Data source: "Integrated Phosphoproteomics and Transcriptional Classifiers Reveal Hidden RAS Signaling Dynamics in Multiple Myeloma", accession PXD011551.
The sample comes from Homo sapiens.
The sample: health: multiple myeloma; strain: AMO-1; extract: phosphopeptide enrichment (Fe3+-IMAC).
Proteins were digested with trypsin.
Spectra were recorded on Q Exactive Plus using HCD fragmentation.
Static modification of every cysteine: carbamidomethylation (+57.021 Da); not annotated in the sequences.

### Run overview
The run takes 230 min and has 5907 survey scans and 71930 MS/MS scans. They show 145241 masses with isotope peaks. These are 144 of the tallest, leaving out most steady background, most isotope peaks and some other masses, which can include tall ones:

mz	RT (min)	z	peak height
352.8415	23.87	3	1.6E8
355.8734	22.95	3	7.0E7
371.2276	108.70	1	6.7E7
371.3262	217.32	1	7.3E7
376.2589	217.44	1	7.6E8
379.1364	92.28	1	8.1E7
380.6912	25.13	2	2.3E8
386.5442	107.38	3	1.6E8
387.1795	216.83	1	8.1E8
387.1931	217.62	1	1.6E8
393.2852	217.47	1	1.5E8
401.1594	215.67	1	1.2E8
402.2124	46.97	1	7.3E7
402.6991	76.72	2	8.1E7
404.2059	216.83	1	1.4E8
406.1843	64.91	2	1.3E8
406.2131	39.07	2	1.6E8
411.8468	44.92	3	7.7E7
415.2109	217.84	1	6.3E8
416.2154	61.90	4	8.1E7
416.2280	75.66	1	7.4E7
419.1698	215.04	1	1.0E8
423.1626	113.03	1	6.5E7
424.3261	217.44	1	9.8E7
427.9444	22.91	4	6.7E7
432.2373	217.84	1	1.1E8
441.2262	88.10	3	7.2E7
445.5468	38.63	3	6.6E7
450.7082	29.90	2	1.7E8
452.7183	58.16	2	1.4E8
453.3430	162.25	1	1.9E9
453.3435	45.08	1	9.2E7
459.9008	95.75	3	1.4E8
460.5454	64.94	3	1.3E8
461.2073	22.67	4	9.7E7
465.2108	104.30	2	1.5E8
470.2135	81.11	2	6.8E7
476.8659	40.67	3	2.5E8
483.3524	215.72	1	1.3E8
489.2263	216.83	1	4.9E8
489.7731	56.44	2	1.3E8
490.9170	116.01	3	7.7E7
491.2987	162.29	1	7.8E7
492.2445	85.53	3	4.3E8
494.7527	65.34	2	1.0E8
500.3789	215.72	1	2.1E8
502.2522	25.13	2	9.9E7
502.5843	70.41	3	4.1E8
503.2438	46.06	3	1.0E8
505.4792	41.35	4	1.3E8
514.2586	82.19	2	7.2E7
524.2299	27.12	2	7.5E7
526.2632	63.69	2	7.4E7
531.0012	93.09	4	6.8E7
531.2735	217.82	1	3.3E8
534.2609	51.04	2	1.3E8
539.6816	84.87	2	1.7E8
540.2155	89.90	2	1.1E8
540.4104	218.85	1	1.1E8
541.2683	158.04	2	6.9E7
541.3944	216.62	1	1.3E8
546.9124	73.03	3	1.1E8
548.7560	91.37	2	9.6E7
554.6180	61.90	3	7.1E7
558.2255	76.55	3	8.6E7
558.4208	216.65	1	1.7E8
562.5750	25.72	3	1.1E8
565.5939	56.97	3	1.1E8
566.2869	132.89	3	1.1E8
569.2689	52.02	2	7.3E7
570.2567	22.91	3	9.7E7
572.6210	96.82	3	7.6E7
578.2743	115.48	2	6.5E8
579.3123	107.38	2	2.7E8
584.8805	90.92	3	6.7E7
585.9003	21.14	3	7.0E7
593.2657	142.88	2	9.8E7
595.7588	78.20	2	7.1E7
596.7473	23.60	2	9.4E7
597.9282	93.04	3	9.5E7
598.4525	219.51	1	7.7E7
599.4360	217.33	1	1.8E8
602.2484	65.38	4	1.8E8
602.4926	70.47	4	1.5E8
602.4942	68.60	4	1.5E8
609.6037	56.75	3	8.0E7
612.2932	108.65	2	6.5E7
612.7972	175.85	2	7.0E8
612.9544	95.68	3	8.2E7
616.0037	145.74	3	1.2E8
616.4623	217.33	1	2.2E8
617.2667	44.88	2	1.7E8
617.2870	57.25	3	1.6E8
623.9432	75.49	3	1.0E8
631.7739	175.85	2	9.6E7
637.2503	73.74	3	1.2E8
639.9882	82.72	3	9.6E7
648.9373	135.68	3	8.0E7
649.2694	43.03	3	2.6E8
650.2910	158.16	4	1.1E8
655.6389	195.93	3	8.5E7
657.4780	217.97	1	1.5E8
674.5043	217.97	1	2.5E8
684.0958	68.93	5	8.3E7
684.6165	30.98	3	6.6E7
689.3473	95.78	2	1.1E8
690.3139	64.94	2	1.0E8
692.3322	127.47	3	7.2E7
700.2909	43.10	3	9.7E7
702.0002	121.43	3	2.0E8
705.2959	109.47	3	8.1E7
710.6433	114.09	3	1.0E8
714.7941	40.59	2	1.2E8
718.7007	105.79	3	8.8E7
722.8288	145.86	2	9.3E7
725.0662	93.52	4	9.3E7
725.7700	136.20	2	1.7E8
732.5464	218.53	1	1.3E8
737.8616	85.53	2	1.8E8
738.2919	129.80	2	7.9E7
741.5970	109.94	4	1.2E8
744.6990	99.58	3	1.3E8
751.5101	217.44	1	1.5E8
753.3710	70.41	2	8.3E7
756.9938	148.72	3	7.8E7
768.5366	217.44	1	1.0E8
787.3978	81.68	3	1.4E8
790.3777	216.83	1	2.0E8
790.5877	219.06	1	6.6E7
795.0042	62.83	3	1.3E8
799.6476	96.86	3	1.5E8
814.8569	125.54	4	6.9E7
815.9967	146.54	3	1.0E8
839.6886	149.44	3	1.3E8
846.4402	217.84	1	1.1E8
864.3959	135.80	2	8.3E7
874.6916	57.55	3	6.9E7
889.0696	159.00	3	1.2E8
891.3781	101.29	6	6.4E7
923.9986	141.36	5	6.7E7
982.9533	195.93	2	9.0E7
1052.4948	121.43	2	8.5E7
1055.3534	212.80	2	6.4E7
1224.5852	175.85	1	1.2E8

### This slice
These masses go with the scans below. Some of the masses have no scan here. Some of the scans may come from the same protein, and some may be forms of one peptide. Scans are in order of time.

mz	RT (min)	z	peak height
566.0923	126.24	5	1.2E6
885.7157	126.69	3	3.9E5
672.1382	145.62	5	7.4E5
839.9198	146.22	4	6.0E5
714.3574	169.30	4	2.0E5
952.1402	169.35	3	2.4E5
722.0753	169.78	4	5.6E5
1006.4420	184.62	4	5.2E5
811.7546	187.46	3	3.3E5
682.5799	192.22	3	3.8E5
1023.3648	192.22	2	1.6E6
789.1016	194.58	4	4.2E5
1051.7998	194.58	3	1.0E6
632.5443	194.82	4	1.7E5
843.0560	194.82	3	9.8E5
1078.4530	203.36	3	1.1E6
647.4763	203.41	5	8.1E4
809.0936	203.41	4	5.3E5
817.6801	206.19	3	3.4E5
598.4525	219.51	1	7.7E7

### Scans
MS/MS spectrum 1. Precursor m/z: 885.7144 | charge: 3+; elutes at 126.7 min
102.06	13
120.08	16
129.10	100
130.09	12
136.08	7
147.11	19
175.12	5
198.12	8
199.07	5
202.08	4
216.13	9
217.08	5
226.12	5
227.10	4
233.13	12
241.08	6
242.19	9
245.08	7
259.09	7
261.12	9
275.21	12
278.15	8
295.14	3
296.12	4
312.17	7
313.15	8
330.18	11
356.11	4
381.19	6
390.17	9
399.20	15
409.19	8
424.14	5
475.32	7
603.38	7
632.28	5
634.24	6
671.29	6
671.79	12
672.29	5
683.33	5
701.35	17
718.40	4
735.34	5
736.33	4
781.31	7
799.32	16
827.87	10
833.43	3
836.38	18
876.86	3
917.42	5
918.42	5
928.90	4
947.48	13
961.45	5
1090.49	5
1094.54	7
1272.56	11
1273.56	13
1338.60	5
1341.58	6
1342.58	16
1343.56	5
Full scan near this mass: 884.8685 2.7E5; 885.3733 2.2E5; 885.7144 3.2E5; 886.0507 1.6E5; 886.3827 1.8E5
Ion assignments: y1-H2O (129.10) | y1 (147.11) | b7-H3PO4 (701.35) | b7 (799.32) | immonium F (120.08) | y8 (947.48) | immonium E (102.06) | y1-NH3 (130.09) | y2 (275.21) | int(EPY) (390.17) | b2 (242.19) | b3 (409.19) | y9 (1094.54) | b13^2 (781.31) | immonium Y (136.08) | y5 (603.38) | y4 (475.32) | int(PYEED) (634.24) | a3 (381.19) | b9-H3PO4 (961.45) | b10-H3PO4 (1090.49) | y11 (1338.60) | y15^2 (928.90) | y6 (718.40) | y7 (833.43)
Matches: {"KLS[Phospho]SSSEPYEEDEFNDDQSIKK": "very low, 30%", "KLSS[Phospho]SSEPYEEDEFNDDQSIKK": "very low, 25%", "KLSSS[Phospho]SEPYEEDEFNDDQSIKK": "very low, 20%", "KLSSSS[Phospho]EPYEEDEFNDDQSIKK": "very low, 20%"}
The peaks do not settle the modification site.

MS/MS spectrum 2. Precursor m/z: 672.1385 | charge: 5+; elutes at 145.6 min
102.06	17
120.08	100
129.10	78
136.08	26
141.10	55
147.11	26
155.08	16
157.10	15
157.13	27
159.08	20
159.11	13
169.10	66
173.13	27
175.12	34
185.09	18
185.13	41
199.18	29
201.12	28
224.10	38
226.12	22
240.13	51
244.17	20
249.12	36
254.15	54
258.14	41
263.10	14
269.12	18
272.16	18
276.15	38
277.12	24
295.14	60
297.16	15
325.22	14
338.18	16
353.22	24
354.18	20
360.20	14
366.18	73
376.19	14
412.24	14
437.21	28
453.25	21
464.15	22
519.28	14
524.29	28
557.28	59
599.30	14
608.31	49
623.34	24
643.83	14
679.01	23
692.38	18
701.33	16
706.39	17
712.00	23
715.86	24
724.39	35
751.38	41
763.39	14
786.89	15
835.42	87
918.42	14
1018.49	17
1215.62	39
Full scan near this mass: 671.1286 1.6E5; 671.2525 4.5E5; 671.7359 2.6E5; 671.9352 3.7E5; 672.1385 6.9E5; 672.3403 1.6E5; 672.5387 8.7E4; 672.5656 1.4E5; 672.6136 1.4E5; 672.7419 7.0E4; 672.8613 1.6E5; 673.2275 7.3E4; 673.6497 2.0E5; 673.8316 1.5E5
Ion assignments: y17^2 (835.42) | y1-H2O (129.10) | y17^3 (557.28) | b3-H2O (254.15) | int(AAP) (240.13) | y11^2 (608.31) | y15^2 (751.38) | b2 (185.13) | y2-H2O (258.14) | y11 (1215.62) | y2 (276.15) | b9 (724.39) | a2 (157.13) | y1 (147.11) | y14^2 (715.86) | b4-H2O (353.22) | int(PAG) (226.12) | int(PAGGAV) (453.25) | int(PAGGA) (354.18) | a3 (244.17) | b3 (272.16) | y22-NH3^2 (1018.49) | b9-H2O (706.39) | immonium E (102.06) | y16^2 (786.89) | int(AAPG) (297.16) | y11-H2O^2 (599.30) | y12^2 (643.83) | y4 (519.28)
Matches: {"LASVPAGGAVAVS[Phospho]AAPGSAAPAAGSAPAAAEEKKDEK as its M+2 isotope": "low, 60%", "LASVPAGGAVAVSAAPGS[Phospho]AAPAAGSAPAAAEEKKDEK as its M+2 isotope": "very low, 30%"}
The peaks do not settle the modification site.

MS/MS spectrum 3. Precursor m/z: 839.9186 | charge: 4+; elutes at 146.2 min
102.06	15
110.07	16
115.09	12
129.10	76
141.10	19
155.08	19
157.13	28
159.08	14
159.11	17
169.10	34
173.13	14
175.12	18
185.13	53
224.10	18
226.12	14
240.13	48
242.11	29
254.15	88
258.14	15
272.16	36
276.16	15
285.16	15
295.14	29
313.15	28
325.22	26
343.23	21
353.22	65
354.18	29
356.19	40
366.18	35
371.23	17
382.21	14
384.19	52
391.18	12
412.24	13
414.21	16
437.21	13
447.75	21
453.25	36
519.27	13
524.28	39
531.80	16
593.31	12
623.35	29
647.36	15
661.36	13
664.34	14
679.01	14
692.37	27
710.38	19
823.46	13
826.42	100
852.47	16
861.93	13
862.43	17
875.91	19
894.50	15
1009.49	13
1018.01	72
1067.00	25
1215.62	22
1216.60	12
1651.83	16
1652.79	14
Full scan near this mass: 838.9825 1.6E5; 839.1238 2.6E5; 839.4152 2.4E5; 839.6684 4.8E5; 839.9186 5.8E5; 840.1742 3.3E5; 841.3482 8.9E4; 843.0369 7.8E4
Ion assignments: y17-H3PO4^2 (826.42) | b3-H2O (254.15) | y1-H2O (129.10) | y22-H3PO4^2 (1018.01) | b4-H2O (353.22) | b2 (185.13) | int(PGSAA) (384.19) | int(AAP) (240.13) | b3 (272.16) | int(PAGGAV) (453.25) | int(PAGGA) (354.18) | int(PGS) (242.11) | a2 (157.13) | int(APGS) (313.15) | y22^2 (1067.00) | y11 (1215.62) | a4 (343.23) | int(PGS-H2O) (224.10) | y18-H3PO4^2 M+1 (862.43) | b4 (371.23) | y17-H3PO4 (1651.83) | y2 (276.16) | b11 (894.50) | immonium E (102.06) | y2-H2O (258.14) | y5 (647.36) | int(GGAV) (285.16) | int(PAG) (226.12) | y18-H3PO4^2 (861.93) | y4 (519.27) | b10 (823.46) | y3 (391.18)
Matches: {"LASVPAGGAVAVSAAPGSAAPAAGS[Phospho]APAAAEEKKDEK as its M+2 isotope": "high, 90%"}

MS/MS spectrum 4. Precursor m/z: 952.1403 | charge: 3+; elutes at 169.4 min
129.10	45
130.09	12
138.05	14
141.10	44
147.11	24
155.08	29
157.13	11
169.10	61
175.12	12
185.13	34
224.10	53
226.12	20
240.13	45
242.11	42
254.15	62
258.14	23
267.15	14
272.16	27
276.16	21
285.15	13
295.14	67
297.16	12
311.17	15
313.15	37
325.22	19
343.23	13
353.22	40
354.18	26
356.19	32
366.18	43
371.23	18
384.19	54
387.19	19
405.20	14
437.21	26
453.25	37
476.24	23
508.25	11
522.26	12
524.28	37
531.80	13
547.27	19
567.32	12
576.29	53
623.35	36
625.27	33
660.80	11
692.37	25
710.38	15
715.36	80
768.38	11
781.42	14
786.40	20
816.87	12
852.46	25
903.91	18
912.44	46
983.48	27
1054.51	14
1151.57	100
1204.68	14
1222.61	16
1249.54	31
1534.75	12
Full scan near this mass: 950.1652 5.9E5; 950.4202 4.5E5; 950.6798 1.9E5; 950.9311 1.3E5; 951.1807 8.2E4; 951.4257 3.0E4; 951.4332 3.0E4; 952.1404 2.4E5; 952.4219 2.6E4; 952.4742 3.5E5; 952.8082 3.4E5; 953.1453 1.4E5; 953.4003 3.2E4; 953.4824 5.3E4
Ion assignments: y13-H3PO4 (1151.57) | y7 (715.36) | b3-H2O (254.15) | int(PA) (169.10) | int(PGSAA) (384.19) | y13-H3PO4^2 (576.29) | int(PGS-H2O) (224.10) | y10-H3PO4 (912.44) | y1-H2O (129.10) | int(AAP) (240.13) | int(PA-CO) (141.10) | int(PGS) (242.11) | b4-H2O (353.22) | int(APGS) (313.15) | int(PAGGAV) (453.25) | b2 (185.13) | y13^2 (625.27) | y13 (1249.54) | int(PG) (155.08) | b3 (272.16) | y11-H3PO4 (983.48) | int(PAGGA) (354.18) | y1 (147.11) | y2-H2O (258.14) | y4 (476.24) | y2 (276.16) | y8 (786.40) | int(PAG) (226.12) | y3-H2O (387.19) | y5 (547.27) | b4 (371.23) | y14-H3PO4 (1222.61) | int(AAPA) (311.17) | b15-H2O (1204.68) | y12-H3PO4 (1054.51) | y3 (405.20) | a4 (343.23) | int(GGAV) (285.15) | int(AAPG) (297.16) | y18-H3PO4 (1534.75) | y18^2 (816.87) | y1-NH3 (130.09) | a2 (157.13) | y8-H2O (768.38) | y14^2 (660.80)
Matches: {"LASVPAGGAVAVSAAPGSAAPAAGS[Phospho]APAAAEEK": "very high, 99%"}

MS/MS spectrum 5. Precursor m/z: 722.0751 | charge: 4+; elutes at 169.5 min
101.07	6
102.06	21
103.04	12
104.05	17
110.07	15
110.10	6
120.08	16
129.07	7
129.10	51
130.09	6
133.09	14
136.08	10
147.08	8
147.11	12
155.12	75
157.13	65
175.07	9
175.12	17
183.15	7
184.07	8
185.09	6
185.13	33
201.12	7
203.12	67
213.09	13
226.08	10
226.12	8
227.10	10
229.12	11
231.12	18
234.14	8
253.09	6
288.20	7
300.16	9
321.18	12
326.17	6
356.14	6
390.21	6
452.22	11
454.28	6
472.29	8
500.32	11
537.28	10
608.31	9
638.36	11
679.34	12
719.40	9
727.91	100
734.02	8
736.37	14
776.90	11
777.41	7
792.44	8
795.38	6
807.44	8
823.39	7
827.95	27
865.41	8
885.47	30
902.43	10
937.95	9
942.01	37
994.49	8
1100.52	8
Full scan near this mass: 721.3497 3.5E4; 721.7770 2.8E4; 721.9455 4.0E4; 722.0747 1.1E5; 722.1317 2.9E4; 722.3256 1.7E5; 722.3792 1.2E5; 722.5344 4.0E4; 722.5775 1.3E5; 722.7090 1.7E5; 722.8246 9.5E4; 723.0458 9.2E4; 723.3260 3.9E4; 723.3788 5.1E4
Ion assignments: a2 (203.12) | y1-H2O (129.10) | immonium E (102.06) | b2 (231.12) | immonium M (104.05) | immonium H (110.07) | y3 (321.18) | y6 (679.34) | y1 (147.11) | y4 (452.22) | y17^2 (902.43) | int(DLA) (300.16) | y18^2 (937.95) | y19^2 (994.49) | y7 (807.44) | y21^3 (734.02) | y16-NH3^2 (865.41) | y21^2 (1100.52) | y2 (234.14) | y15^2 (823.39) | y1-NH3 (130.09) | int(PDL) (326.17)
Matches: {"VMSS[Phospho]SNPDLAGTHSAADEEVKNIMSSK": "very low, 30%", "VMS[Phospho]SSNPDLAGTHSAADEEVKNIMSSK": "very low, 30%", "VMSSS[Phospho]NPDLAGTHSAADEEVKNIMSSK": "very low, 25%"}
The peaks do not settle the modification site.

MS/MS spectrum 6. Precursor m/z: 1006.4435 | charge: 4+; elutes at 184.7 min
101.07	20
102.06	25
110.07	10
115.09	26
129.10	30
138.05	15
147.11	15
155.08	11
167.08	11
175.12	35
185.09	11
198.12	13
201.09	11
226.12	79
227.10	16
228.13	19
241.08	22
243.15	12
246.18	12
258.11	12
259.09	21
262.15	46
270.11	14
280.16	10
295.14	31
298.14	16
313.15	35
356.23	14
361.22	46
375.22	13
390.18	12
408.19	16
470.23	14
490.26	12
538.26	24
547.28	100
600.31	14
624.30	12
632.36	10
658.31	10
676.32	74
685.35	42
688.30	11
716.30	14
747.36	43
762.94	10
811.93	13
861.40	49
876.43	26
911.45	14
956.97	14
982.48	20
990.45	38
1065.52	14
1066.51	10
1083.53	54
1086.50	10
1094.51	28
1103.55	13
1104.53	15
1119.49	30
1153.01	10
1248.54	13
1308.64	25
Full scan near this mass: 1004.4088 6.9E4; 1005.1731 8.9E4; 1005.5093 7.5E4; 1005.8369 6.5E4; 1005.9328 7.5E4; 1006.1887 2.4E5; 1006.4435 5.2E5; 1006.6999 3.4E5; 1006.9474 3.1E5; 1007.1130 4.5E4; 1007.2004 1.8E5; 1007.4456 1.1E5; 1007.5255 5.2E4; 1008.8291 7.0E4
Ion assignments: y5 (547.28) | b2-NH3 (226.12) | y6 (676.32) | b10 (1083.53) | y8 (861.40) | y3 (361.22) | y2 (262.15) | y7 (747.36) | b6 (685.35) | y9 (990.45) | y1 (175.12) | y10 (1119.49) | b12 (1308.64) | immonium E (102.06) | int(EE-H2O) (241.08) | int(EE) (259.09) | immonium Q (101.07) | b9 (982.48) | int(PE) (227.10) | int(EAP) (298.14) | b10-H2O (1065.52) | b8 (911.45) | b3 (356.23) | y11 (1248.54) | int(AEG) (258.11) | int(PEATPQ) (624.30) | y4 (490.26) | b2 (243.15) | int(PS) (185.09) | int(EA) (201.09) | int(PS-H2O) (167.08) | int(PG) (155.08) | y6-H2O (658.31)
Matches: {"NKIEEAPEATPQPS[Phospho]QPGPSS[Phospho]PISLSAEEENAEGEVSR as its M+1 isotope": "very low, 20%", "NKIEEAPEATPQPSQPGPSS[Phospho]PISLS[Phospho]AEEENAEGEVSR as its M+1 isotope": "very low, 15%", "NKIEEAPEATPQPSQPGPS[Phospho]S[Phospho]PISLSAEEENAEGEVSR as its M+1 isotope": "very low, 15%", "NKIEEAPEATPQPSQPGPSS[Phospho]PIS[Phospho]LSAEEENAEGEVSR as its M+1 isotope": "very low, 15%"}
The peaks do not settle the modification site.

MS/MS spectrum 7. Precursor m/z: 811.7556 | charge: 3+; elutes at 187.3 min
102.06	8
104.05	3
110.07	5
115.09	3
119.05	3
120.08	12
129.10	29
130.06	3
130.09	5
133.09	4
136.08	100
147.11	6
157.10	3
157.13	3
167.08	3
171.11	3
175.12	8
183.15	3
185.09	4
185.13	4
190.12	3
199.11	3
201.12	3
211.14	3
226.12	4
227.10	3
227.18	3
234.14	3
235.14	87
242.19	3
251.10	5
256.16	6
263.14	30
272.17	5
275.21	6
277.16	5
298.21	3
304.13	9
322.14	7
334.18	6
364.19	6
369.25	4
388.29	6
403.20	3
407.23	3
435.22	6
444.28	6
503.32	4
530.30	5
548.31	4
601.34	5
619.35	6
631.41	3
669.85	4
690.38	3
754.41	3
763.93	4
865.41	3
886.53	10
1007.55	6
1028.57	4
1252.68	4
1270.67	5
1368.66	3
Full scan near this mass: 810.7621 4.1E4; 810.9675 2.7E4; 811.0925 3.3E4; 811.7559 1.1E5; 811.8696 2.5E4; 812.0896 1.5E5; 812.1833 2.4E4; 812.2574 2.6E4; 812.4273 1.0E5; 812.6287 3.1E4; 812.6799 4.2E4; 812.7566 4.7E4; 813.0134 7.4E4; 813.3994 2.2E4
Ion assignments: immonium Y (136.08) | a2 (235.14) | b2 (263.14) | y1-H2O (129.10) | y8 (886.53) | int(ASY-H2O) (304.13) | int(ASY) (322.14) | y1 (147.11) | int(LAA) (256.16) | y3 (388.29) | int(ASYL) (435.22) | int(SYL) (364.19) | y2 (275.21) | b3 (334.18) | int(YL) (277.16) | int(SY) (251.10) | y13-H3PO4 (1270.67) | y1-NH3 (130.09) | int(LA) (185.13) | y4 (503.32) | int(PS) (185.09) | int(LLAA) (369.25) | b4-H2O (403.20) | int(LLA) (298.21) | y13 (1368.66) | int(LL) (227.18) | y5 (631.41) | int(PS-CO) (157.10) | int(VA) (171.11) | int(LA-CO) (157.13) | int(PS-H2O) (167.08) | int(IK) (242.19)
Matches: {"YVASYLLAALGGNSS[Phospho]PSAKDIKK": "moderate, 70%", "YVASYLLAALGGNS[Phospho]SPSAKDIKK": "very low, 20%"}
The peaks do not settle the modification site.

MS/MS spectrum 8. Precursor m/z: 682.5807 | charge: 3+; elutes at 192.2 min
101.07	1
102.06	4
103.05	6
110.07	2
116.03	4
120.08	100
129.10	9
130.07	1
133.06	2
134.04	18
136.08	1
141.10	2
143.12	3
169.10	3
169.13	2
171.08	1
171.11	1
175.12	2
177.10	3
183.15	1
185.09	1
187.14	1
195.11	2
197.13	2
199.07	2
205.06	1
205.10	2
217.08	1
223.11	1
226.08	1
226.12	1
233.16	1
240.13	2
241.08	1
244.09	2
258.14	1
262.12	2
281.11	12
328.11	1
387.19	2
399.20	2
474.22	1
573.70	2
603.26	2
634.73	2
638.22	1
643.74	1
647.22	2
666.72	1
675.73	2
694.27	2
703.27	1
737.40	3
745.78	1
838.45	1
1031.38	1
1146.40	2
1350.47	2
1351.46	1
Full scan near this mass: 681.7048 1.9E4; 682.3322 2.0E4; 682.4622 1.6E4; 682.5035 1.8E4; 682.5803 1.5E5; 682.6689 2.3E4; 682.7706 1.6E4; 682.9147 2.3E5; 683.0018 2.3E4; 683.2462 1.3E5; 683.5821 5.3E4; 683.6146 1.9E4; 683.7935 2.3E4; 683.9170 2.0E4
Ion assignments: immonium F (120.08) | y1 (134.04) | y2 (281.11) | y1-H2O (116.03) | immonium E (102.06) | int(GF-CO) (177.10) | int(GL-CO) (143.12) | b10-H3PO4^2 (573.70) | b5 (603.26) | int(GF) (205.10) | int(ES-H2O) (199.07) | b10-H3PO4 (1146.40) | b11-H3PO4^2 (647.22) | b12-H3PO4^2 (675.73) | b2-H2O (240.13) | b3 (387.19) | int(GFG) (262.12) | b12-H3PO4 (1350.47) | b2 (258.14) | int(ES) (217.08) | b9-H3PO4 (1031.38) | int(M[Oxidation]G) (205.06) | int(GL) (171.11) | b4 (474.22) | b3-H2O^2 (185.09)
Matches: {"KEESEES[Phospho]DDDM[Oxidation]GFGLFD": "very high, 98%"}

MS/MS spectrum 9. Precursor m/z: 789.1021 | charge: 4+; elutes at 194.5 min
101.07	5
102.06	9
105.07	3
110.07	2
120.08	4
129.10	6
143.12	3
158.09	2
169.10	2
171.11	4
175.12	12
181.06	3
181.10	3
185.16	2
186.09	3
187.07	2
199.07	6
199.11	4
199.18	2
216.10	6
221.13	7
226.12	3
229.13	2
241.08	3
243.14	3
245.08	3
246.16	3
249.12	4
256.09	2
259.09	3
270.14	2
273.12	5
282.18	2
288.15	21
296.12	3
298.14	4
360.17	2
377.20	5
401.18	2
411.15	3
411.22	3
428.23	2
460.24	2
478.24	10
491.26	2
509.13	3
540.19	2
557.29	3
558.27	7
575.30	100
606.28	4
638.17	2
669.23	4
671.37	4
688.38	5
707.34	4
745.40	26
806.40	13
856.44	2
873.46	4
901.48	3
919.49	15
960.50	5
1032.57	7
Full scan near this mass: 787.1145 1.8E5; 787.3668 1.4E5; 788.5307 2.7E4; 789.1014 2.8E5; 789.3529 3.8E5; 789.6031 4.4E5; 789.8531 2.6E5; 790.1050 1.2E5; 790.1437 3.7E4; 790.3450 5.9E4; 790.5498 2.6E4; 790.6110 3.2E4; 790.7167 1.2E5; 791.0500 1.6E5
Ion assignments: y5 (575.30) | y7 (745.40) | y5^2 (288.15) | b8 (919.49) | b7 (806.40) | y1 (175.12) | y4 (478.24) | immonium E (102.06) | b9 (1032.57) | y5-NH3 (558.27) | a2 (221.13) | int(SQ) (216.10) | y3 (377.20) | y9 (960.50) | y6 (688.38) | int(SQG) (273.12) | immonium Q (101.07) | y8 (873.46) | immonium F (120.08) | int(PT) (199.11) | int(GL) (171.11) | b5 (606.28) | b2 (249.12) | b6 (707.34) | y5-H2O (557.29) | y2 (246.16) | int(ED) (245.08) | int(EE-H2O) (241.08) | b8-H2O (901.48) | int(PS[Phospho]ED) (509.13) | int(EE) (259.09) | int(GL-CO) (143.12) | int(PT-H2O) (181.10) | int(QG) (186.09) | int(NK) (243.14) | b8^2 (460.24) | y1-NH3 (158.09) | y2-NH3 (229.13) | int(PS[Phospho]EDE) (638.17) | y8-NH3 (856.44) | y3-NH3 (360.17) | b4 (491.26) | y8-H2O^2 (428.23) | int(PTMA) (401.18)
Matches: {"TFNKDTVIIVS[Phospho]EPS[Phospho]EDEESQGLPTMAR": "high, 95%"}

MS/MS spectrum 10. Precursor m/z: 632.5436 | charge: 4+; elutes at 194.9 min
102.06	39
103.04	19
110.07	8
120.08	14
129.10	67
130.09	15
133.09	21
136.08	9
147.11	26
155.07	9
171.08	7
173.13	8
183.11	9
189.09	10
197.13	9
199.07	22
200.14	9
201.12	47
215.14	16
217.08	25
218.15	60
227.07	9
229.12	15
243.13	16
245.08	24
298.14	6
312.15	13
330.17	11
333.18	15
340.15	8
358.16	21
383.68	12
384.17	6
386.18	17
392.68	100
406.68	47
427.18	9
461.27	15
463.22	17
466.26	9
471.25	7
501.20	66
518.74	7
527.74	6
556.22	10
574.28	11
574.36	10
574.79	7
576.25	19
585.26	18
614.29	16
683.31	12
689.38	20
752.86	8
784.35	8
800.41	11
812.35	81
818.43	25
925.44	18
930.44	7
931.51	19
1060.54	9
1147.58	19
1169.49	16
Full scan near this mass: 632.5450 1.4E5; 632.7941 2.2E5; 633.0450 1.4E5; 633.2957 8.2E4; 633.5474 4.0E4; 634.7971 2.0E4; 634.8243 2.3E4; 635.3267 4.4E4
Ion assignments: b7-H3PO4 (812.35) | y1-H2O (129.10) | b4 (501.20) | y2 (218.15) | b7-H3PO4^2 (406.68) | y2-NH3 (201.12) | immonium E (102.06) | y1 (147.11) | y7 (818.43) | int(SE) (217.08) | int(ED) (245.08) | int(SE-H2O) (199.07) | int(LED) (358.16) | y6 (689.38) | y10 (1147.58) | y8 (931.51) | b8-H3PO4 (925.44) | b10-H3PO4^2 (585.26) | b3 (386.18) | b8-H3PO4^2 (463.22) | int(EL-CO) (215.14) | b10-H3PO4 (1169.49) | int(EL) (243.13) | b5 (614.29) | y1-NH3 (130.09) | int(DI) (229.12) | y4 (461.27) | y3 (333.18) | int(LSE-H2O) (312.15) | b6-H3PO4 (683.31) | int(LSE) (330.17) | y7-H2O (800.41) | y5 (574.36) | int(SE-CO) (189.09) | y8^2 (466.26) | int(ED-H2O) (227.07) | y2-H2O (200.14) | int(LED-H2O) (340.15) | int(LEDL) (471.25) | b9-H3PO4^2 (527.74)
Matches: {"RNDDIS[Phospho]ELEDLSELEDLKDAK": "very high, 99%"}

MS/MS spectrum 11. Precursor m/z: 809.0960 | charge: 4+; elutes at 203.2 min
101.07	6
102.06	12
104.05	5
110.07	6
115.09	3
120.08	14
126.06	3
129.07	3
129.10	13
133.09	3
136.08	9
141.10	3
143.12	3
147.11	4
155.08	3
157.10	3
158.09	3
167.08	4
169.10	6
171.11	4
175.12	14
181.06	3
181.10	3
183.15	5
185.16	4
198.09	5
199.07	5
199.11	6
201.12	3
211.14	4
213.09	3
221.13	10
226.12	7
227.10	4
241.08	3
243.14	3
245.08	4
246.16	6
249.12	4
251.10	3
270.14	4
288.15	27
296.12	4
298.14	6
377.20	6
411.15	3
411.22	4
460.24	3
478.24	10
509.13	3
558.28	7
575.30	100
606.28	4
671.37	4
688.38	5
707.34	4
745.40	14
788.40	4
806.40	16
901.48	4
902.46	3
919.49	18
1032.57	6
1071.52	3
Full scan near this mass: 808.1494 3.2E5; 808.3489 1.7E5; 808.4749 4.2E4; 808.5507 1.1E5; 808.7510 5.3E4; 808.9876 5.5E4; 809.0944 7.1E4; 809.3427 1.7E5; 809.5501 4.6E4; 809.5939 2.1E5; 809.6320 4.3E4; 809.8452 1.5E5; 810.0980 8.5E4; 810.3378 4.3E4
Against scan 9, this peptide measures about 79.98 Da heavier. Shared peaks include scan 9's y1, y2, y3, y4, y5, y5^2, y6 and y7.
Ion assignments: y5 (575.30) | y5^2 (288.15) | b8 (919.49) | b7 (806.40) | y1 (175.12) | y7 (745.40) | immonium F (120.08) | immonium E (102.06) | y4 (478.24) | a2 (221.13) | y5-NH3 (558.28) | immonium Q (101.07) | b9 (1032.57) | int(PT) (199.11) | y3 (377.20) | y2 (246.16) | int(LP-CO) (183.15) | immonium M (104.05) | y6 (688.38) | b7-H2O (788.40) | b6 (707.34) | b5 (606.28) | int(LP) (211.14) | int(EP) (227.10) | b8-H2O (901.48) | b2 (249.12) | int(ED) (245.08) | int(GL) (171.11) | b8-NH3 (902.46) | int(TV) (201.12) | int(PS[Phospho]ED) (509.13) | int(NK) (243.14) | b8^2 (460.24) | int(GL-CO) (143.12) | int(PT-H2O) (181.10) | y10-H3PO4 (1071.52) | y1-NH3 (158.09)
Matches: {"TFNKDTVIIVS[Phospho]EPS[Phospho]EDEES[Phospho]QGLPTMAR": "high, 90%"}

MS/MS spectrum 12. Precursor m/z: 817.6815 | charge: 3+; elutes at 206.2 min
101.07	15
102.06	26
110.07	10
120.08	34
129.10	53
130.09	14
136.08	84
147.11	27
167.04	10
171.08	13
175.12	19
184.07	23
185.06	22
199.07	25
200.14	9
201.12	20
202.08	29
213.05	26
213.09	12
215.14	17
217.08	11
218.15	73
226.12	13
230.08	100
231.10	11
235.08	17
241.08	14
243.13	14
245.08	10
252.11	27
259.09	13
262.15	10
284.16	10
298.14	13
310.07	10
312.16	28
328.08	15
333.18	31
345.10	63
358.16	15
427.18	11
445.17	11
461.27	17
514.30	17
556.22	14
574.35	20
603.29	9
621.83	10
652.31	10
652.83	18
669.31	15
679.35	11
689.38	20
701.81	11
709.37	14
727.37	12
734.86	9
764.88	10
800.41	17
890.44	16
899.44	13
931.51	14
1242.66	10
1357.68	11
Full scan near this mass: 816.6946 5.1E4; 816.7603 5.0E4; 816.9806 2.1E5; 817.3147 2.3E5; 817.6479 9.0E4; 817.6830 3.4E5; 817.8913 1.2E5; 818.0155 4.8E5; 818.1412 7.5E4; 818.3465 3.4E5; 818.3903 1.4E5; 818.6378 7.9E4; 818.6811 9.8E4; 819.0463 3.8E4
Relative to scan 10, this peptide measures about 76.12 Da lighter. Shared peaks include that scan's y1, y2, y3, y4, y5, y6 and y8.
Ion assignments: b2 (230.08) | y2 (218.15) | b3 (345.10) | y1-H2O (129.10) | y3 (333.18) | a2 (202.08) | y1 (147.11) | b2-NH3 (213.05) | immonium E (102.06) | y2-NH3 (201.12) | y6 (689.38) | y5 (574.35) | y7-H2O (800.41) | y4 (461.27) | int(EL-CO) (215.14) | b3-NH3 (328.08) | int(LED) (358.16) | y8 (931.51) | int(EL) (243.13) | y1-NH3 (130.09) | y12-H3PO4^2 (679.35) | y12-H3PO4 (1357.68) | int(ED-CO) (217.08) | y11-H3PO4 (1242.66) | y11-H3PO4^2 (621.83) | int(ED) (245.08) | y2-H2O (200.14)
Matches: {"NDDIS[Phospho]ELEDLS[Phospho]ELEDLKDAK": "high, 90%"}

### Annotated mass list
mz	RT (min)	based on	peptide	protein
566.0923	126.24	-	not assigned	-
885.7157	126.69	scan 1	KLS[Phospho]SSSEPYEEDEFNDDQSIKK (site uncertain)	SMARCAD1
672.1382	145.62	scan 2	LASVPAGGAVAVS[Phospho]AAPGSAAPAAGSAPAAAEEKKDEK as its M+2 isotope (site uncertain)	RPLP2
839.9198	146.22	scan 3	LASVPAGGAVAVSAAPGSAAPAAGS[Phospho]APAAAEEKKDEK as its M+2 isotope	RPLP2
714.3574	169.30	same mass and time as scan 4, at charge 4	LASVPAGGAVAVSAAPGSAAPAAGS[Phospho]APAAAEEK	RPLP2
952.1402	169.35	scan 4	LASVPAGGAVAVSAAPGSAAPAAGS[Phospho]APAAAEEK	RPLP2
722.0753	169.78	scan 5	VMSS[Phospho]SNPDLAGTHSAADEEVKNIMSSK (site uncertain)	DOCK8
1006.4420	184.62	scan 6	NKIEEAPEATPQPS[Phospho]QPGPSS[Phospho]PISLSAEEENAEGEVSR as its M+1 isotope (only a guess)	SMARCAD1, if the peptide is right
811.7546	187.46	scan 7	YVASYLLAALGGNSS[Phospho]PSAKDIKK (site uncertain)	RPLP2
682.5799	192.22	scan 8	KEESEES[Phospho]DDDM[Oxidation]GFGLFD	RPLP2 (or a close relative)
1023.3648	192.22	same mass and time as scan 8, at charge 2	KEESEES[Phospho]DDDM[Oxidation]GFGLFD	RPLP2 (or a close relative)
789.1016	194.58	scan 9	TFNKDTVIIVS[Phospho]EPS[Phospho]EDEESQGLPTMAR	SMARCAD1
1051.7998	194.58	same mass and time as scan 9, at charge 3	TFNKDTVIIVS[Phospho]EPS[Phospho]EDEESQGLPTMAR	SMARCAD1
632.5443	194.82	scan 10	RNDDIS[Phospho]ELEDLSELEDLKDAK	SMARCAD1
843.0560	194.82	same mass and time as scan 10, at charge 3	RNDDIS[Phospho]ELEDLSELEDLKDAK	SMARCAD1
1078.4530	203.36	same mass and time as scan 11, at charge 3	TFNKDTVIIVS[Phospho]EPS[Phospho]EDEES[Phospho]QGLPTMAR	SMARCAD1
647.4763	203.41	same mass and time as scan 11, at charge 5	TFNKDTVIIVS[Phospho]EPS[Phospho]EDEES[Phospho]QGLPTMAR	SMARCAD1
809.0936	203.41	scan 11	TFNKDTVIIVS[Phospho]EPS[Phospho]EDEES[Phospho]QGLPTMAR	SMARCAD1
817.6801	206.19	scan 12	NDDIS[Phospho]ELEDLS[Phospho]ELEDLKDAK	SMARCAD1
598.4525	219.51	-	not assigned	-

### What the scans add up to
- Scans 1, 9, 10, 11 and 12: 4 peptides of SWI/SNF-related matrix-associated actin-dependent regulator of chromatin subfamily A containing DEAD/H box 1 (SMARCAD1, Q9H4L7). These scans cover residues 114-161 and 209-230 of its 1026 residues. Scan 6 may belong here too.
- Scans 2, 3, 4, 7 and 8: 4 peptides of Large ribosomal subunit protein P2 (RPLP2, P05387). These scans cover residues 3-25 and 62-115 of its 115 residues. 1 of the peptides could also come from a close relative.